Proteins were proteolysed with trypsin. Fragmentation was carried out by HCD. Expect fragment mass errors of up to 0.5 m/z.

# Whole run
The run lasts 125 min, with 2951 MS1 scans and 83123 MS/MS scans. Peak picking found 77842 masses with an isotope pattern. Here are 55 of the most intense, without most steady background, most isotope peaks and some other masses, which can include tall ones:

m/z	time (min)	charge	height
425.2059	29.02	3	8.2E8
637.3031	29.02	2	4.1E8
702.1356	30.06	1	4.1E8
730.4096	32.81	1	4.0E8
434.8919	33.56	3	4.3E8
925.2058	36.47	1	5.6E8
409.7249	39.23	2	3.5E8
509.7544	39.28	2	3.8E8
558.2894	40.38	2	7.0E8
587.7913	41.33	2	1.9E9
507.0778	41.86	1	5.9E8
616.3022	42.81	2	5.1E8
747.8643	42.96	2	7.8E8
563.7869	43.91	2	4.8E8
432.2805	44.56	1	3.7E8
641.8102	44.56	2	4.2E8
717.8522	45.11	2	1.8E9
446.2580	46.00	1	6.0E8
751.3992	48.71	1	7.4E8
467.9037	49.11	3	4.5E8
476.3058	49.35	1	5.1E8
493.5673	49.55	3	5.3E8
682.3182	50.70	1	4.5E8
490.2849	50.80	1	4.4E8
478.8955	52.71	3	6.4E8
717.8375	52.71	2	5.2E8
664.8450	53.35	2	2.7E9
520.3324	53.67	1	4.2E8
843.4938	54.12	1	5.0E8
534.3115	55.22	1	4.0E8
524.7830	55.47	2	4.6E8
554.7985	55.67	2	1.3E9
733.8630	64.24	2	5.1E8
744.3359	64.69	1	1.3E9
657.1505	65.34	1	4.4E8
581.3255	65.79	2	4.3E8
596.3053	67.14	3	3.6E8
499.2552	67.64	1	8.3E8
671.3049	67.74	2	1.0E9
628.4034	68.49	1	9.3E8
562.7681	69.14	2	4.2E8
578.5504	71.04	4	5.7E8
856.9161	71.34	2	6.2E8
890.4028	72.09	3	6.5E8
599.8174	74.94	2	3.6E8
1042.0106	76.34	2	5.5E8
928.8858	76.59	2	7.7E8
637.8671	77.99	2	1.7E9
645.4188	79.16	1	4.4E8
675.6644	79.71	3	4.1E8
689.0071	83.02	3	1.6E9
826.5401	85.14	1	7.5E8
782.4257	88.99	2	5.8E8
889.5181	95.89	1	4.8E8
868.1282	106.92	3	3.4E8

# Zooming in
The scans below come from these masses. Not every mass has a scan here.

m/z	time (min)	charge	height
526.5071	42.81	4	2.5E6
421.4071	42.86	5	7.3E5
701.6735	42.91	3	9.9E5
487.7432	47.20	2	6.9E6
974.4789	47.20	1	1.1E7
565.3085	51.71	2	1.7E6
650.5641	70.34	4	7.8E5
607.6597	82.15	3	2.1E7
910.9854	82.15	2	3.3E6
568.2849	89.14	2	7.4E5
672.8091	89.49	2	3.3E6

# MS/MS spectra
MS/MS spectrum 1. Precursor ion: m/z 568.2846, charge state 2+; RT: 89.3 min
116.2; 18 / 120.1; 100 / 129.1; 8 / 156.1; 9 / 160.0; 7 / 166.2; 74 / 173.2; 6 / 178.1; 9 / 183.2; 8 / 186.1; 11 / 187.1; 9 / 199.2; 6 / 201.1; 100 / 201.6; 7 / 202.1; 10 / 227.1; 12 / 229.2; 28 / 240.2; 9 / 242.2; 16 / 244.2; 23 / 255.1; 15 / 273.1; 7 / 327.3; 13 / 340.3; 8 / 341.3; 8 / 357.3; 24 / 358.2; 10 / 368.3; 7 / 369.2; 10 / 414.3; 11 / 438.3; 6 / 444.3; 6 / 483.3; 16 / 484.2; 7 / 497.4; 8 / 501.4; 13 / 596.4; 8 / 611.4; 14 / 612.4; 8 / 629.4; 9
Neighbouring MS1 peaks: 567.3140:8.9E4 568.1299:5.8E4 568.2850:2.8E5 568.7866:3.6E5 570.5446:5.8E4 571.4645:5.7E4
Peak identities: {"Imm-F": 120.1, "y1": 166.2, "a2": 201.1, "b2": 229.2, "b3-NH3": 340.3, "b3": 357.3, "b4": 414.3, "b5-H2O": 483.3, "b5": 501.4, "b6-H2O": 596.4}
Best candidate: DIQGSLQDIF [99%]

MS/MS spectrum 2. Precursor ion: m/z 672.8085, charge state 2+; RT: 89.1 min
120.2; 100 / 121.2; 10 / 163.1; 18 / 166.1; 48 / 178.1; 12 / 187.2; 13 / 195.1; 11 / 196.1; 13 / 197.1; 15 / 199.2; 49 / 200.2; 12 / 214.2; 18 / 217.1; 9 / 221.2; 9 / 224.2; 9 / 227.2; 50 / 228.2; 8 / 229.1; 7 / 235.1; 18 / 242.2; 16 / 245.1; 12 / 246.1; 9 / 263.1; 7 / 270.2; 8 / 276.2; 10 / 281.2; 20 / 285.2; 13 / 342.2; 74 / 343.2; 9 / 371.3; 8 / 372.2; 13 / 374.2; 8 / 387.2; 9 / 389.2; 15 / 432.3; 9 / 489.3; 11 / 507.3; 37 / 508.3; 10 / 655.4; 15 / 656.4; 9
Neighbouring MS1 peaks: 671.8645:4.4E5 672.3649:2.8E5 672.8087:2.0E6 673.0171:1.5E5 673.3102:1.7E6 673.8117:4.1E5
Peak identities: {"Imm-F": 120.2, "y1": 166.1, "a2": 214.2, "b2-H2O": 224.2, "b2": 242.2, "y2-H2O": 263.1, "y2": 281.2, "b3-H2O": 371.3, "b3-NH3": 372.2, "b3": 389.2, "y4": 507.3, "y4 M+1": 508.3}
Best candidate: QLFSGGTFPEDF [85%]

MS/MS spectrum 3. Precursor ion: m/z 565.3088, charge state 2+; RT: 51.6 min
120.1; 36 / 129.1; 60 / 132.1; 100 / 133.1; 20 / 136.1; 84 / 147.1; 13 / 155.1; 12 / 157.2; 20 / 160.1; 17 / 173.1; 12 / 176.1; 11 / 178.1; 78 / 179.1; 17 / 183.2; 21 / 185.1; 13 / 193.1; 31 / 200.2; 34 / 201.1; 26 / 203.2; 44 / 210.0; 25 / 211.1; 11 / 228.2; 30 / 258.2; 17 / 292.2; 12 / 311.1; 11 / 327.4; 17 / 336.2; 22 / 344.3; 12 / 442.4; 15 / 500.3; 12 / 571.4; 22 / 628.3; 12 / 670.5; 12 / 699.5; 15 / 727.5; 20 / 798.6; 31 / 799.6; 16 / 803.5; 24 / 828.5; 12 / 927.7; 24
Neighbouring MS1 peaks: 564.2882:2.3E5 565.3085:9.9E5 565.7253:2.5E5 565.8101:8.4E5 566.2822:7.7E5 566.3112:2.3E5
Peak identities: {"y1": 132.1, "y2-H2O": 185.1, "a2": 200.2, "y2": 203.2, "b2": 228.2, "b3": 327.4, "b4": 442.4, "b5": 571.4, "b6": 670.5, "a7": 699.5, "b7": 727.5, "b8": 798.6, "b8 M+1": 799.6, "y8": 803.5, "b9": 927.7}
Best candidate: VKVDEVGAEAL [98%]

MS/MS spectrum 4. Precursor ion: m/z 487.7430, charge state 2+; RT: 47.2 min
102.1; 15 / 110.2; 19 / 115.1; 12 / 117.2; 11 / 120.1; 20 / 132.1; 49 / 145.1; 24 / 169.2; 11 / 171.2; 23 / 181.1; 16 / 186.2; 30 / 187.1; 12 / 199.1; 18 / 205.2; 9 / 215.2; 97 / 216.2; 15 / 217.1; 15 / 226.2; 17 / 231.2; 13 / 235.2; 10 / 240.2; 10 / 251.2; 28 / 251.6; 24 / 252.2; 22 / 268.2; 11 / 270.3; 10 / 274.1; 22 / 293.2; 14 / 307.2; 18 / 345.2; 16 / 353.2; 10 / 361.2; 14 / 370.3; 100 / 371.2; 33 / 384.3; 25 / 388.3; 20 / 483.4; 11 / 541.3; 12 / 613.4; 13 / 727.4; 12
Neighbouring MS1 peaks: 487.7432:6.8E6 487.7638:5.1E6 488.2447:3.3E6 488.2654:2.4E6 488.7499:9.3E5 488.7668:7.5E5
Peak identities: {"a2": 117.2, "y1": 132.1, "b2": 145.1, "y2": 231.2, "b3": 274.1, "y3": 345.2, "b4": 361.2}
Best candidate: SGESPTANVL [90%]

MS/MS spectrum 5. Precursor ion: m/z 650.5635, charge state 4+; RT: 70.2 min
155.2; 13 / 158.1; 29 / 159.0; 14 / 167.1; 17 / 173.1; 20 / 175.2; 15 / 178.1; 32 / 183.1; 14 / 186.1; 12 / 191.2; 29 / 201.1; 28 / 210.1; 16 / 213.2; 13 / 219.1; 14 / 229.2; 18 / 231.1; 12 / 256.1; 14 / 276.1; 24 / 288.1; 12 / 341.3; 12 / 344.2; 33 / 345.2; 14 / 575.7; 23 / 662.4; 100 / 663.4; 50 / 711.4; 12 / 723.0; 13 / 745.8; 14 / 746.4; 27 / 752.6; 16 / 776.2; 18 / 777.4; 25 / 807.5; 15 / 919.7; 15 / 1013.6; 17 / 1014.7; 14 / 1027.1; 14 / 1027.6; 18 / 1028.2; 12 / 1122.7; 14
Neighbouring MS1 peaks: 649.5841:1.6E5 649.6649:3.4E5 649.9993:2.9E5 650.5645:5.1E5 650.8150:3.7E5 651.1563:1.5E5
Peak identities: {"y1-NH3": 158.1, "y1": 175.2, "b3-H2O": 288.1, "b15³⁺": 575.7, "y5": 662.4, "y5 M+1": 663.4, "y6": 777.4, "y8": 1013.6}
Best candidate: GTFANLSELHC(+57.02)DKLHVDPENFR [60%]; else GAFASLSELH(+57.02)C(+57.02)DKLHVDPENFR [15%]; else (+57.02)-GAFASLSELHC(+57.02)DKLHVDPENFR [5%]

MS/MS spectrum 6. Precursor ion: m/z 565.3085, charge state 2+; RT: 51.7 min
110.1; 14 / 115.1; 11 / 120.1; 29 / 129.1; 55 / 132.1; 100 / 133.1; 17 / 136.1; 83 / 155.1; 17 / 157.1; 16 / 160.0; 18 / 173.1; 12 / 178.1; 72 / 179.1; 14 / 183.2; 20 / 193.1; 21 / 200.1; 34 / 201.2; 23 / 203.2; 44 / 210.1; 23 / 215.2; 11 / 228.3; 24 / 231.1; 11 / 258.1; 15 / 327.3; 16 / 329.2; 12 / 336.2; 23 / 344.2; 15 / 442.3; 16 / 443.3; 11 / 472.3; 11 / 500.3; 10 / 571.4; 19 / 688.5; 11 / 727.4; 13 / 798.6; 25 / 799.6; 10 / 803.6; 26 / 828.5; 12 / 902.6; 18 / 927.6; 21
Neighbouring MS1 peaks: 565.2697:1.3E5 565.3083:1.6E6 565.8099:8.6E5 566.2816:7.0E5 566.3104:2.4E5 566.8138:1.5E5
The same precursor as scan 3 and at about the same time. The peaks in common include that scan's b4, b5, b7, b8, b9, y1, y2 and y8.
Peak identities: {"y1": 132.1, "a2": 200.1, "y2": 203.2, "b2-H2O": 210.1, "b2": 228.3, "b3": 327.3, "b4": 442.3, "b5": 571.4, "y7": 688.5, "b7": 727.4, "b8": 798.6, "b8 M+1": 799.6, "y8": 803.6, "y9": 902.6, "b9": 927.6}
Best candidate: VKVDEVGAEAL [98%]

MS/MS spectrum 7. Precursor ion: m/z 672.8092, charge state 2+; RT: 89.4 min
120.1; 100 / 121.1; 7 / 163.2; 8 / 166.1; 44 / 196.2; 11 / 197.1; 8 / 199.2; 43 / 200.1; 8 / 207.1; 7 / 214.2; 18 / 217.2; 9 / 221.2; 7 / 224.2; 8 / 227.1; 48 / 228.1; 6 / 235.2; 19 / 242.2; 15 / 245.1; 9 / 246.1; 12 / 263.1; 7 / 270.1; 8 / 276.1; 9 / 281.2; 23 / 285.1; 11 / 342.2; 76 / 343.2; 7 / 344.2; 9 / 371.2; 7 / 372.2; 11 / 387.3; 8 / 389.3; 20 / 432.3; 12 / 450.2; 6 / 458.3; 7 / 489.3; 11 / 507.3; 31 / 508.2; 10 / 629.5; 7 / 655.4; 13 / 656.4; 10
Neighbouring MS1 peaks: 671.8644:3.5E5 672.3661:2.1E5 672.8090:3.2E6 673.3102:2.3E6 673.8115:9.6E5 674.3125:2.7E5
The same precursor as scan 2 and at about the same time. Shared peaks include that scan's b2, b3, y1, y2 and y4.
Peak identities: {"Imm-F": 120.1, "y1": 166.1, "a2": 214.2, "b2-H2O": 224.2, "b2": 242.2, "y2-H2O": 263.1, "y2": 281.2, "b3-H2O": 371.2, "b3-NH3": 372.2, "b3": 389.3, "b4-H2O": 458.3, "y4-H2O": 489.3, "y4": 507.3, "y4 M+1": 508.2}
Best candidate: QLFSGGTFPEDF [85%]

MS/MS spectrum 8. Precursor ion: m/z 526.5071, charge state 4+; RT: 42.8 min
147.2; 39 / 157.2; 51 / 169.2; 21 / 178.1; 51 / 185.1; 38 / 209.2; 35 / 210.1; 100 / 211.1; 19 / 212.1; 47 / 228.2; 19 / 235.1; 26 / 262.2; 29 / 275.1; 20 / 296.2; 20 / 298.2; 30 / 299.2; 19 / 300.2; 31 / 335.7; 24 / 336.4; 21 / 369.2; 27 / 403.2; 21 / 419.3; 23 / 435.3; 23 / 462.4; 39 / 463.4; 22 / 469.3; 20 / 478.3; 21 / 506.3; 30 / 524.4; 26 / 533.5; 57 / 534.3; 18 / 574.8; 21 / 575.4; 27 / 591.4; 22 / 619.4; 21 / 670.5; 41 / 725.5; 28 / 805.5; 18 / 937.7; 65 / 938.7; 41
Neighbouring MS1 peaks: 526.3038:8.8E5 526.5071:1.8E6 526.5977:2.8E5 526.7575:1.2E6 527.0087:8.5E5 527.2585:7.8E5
Peak identities: {"y1": 147.2, "a2": 157.2, "b2": 185.1, "y2": 262.2, "y6²⁺": 335.7, "y4": 462.4, "y9²⁺": 469.3, "b9-H2O²⁺ or b14³⁺": 524.4, "y5 or b9²⁺": 533.5, "b10-H2O²⁺": 574.8, "a5": 591.4, "b5": 619.4, "y6": 670.5, "y9": 937.7, "y9 M+1": 938.7}
Best candidate: LAC(+57.02)HHPSDFTPAVHASLDK [99%]

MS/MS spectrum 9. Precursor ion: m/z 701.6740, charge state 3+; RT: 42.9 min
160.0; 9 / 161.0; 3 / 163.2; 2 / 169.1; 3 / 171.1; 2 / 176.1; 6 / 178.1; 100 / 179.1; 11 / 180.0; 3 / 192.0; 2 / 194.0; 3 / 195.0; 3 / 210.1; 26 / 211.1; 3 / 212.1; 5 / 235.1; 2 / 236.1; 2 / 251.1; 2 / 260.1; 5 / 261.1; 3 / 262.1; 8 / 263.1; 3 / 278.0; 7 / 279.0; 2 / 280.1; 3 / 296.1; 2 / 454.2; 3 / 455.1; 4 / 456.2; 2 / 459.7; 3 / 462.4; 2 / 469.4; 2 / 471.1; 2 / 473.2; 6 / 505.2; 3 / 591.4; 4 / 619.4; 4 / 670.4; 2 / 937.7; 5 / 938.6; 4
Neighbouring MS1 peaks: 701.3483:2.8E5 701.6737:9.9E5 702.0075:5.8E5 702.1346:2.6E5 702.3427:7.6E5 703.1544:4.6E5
Same neutral mass as scan 8, in a different charge state and at about the same time. Recurring here: scan 8's b5, y2, y4, y6, y9 and y9²⁺.
Peak identities: {"y2": 262.1, "y4": 462.4, "y9²⁺": 469.4, "b5": 619.4, "y6": 670.4, "y9": 937.7}
Best candidate: LAC(+57.02)HHPSDFTPAVHASLDK [85%]

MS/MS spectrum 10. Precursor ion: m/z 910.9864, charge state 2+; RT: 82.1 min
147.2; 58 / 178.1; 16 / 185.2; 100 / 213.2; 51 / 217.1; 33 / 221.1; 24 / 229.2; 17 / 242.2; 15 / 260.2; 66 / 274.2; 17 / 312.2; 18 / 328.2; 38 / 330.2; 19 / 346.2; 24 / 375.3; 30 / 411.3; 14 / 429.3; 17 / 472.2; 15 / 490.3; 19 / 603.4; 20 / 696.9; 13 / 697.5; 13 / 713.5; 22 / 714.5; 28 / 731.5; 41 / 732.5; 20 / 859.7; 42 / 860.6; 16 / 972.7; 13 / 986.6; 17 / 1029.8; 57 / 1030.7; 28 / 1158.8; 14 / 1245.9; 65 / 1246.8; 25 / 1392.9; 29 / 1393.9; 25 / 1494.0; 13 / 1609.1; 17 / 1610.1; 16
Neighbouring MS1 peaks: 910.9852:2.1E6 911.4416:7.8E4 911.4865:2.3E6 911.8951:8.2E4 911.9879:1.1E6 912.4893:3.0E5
Peak identities: {"y1": 147.2, "a2": 185.2, "b2": 213.2, "y2-H2O": 242.2, "y2": 260.2, "b3": 328.2, "y3": 375.3, "b4-H2O": 411.3, "b4": 429.3, "y4-H2O": 472.2, "y4": 490.3, "y5": 603.4, "y12²⁺": 696.9, "y6-H2O": 713.5, "y6-NH3": 714.5, "y6": 731.5, "y6 M+1": 732.5, "y7": 859.7, "y7 M+1": 860.6, "y8": 972.7, "y9": 1029.8, "y9 M+1": 1030.7, "y10": 1158.8, "y11": 1245.9, "y11 M+1": 1246.8, "y12": 1392.9, "y12 M+1": 1393.9, "y13": 1494.0, "y14": 1609.1, "y14 M+1": 1610.1}
Best candidate: VLDTFSEGLKQLDDLK [99%]

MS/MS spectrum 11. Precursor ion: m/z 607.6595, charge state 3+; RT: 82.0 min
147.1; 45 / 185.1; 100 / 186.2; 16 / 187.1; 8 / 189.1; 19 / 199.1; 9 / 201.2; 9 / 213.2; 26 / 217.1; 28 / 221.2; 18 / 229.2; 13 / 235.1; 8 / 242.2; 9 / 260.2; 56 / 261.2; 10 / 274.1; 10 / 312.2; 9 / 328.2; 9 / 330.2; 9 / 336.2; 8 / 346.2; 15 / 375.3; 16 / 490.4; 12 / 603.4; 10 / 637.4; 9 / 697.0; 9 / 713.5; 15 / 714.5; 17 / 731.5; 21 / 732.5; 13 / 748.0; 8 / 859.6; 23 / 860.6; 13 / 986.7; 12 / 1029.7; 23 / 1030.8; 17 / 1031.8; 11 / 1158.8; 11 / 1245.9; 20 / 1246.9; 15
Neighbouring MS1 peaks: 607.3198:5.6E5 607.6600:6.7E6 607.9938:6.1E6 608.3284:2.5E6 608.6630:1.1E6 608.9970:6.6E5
The same neutral mass as scan 10, in a different charge state and at about the same time. Recurring here: scan 10's y4, y5, y6, y7, y9, y10, y11 and y12²⁺.
Peak identities: {"y1": 147.1, "a2": 185.1, "b2": 213.2, "y2-H2O": 242.2, "y2": 260.2, "b3": 328.2, "y3": 375.3, "y4": 490.4, "y5": 603.4, "y12²⁺": 697.0, "y6-H2O": 713.5, "y6": 731.5, "y7": 859.6, "y7 M+1": 860.6, "y9": 1029.7, "y9 M+1": 1030.8, "y10": 1158.8, "y11": 1245.9, "y11 M+1": 1246.9}
Best candidate: VLDTFSEGLKQLDDLK [99%]

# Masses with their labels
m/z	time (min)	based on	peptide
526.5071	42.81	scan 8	LAC(+57.02)HHPSDFTPAVHASLDK
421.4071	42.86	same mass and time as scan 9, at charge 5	LAC(+57.02)HHPSDFTPAVHASLDK
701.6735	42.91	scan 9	LAC(+57.02)HHPSDFTPAVHASLDK
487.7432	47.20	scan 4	SGESPTANVL
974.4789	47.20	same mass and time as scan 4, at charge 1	SGESPTANVL
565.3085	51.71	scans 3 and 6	VKVDEVGAEAL
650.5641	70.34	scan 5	GTFANLSELHC(+57.02)DKLHVDPENFR (uncertain)
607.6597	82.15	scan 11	VLDTFSEGLKQLDDLK
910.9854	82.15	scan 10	VLDTFSEGLKQLDDLK
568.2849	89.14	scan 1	DIQGSLQDIF
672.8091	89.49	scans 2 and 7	QLFSGGTFPEDF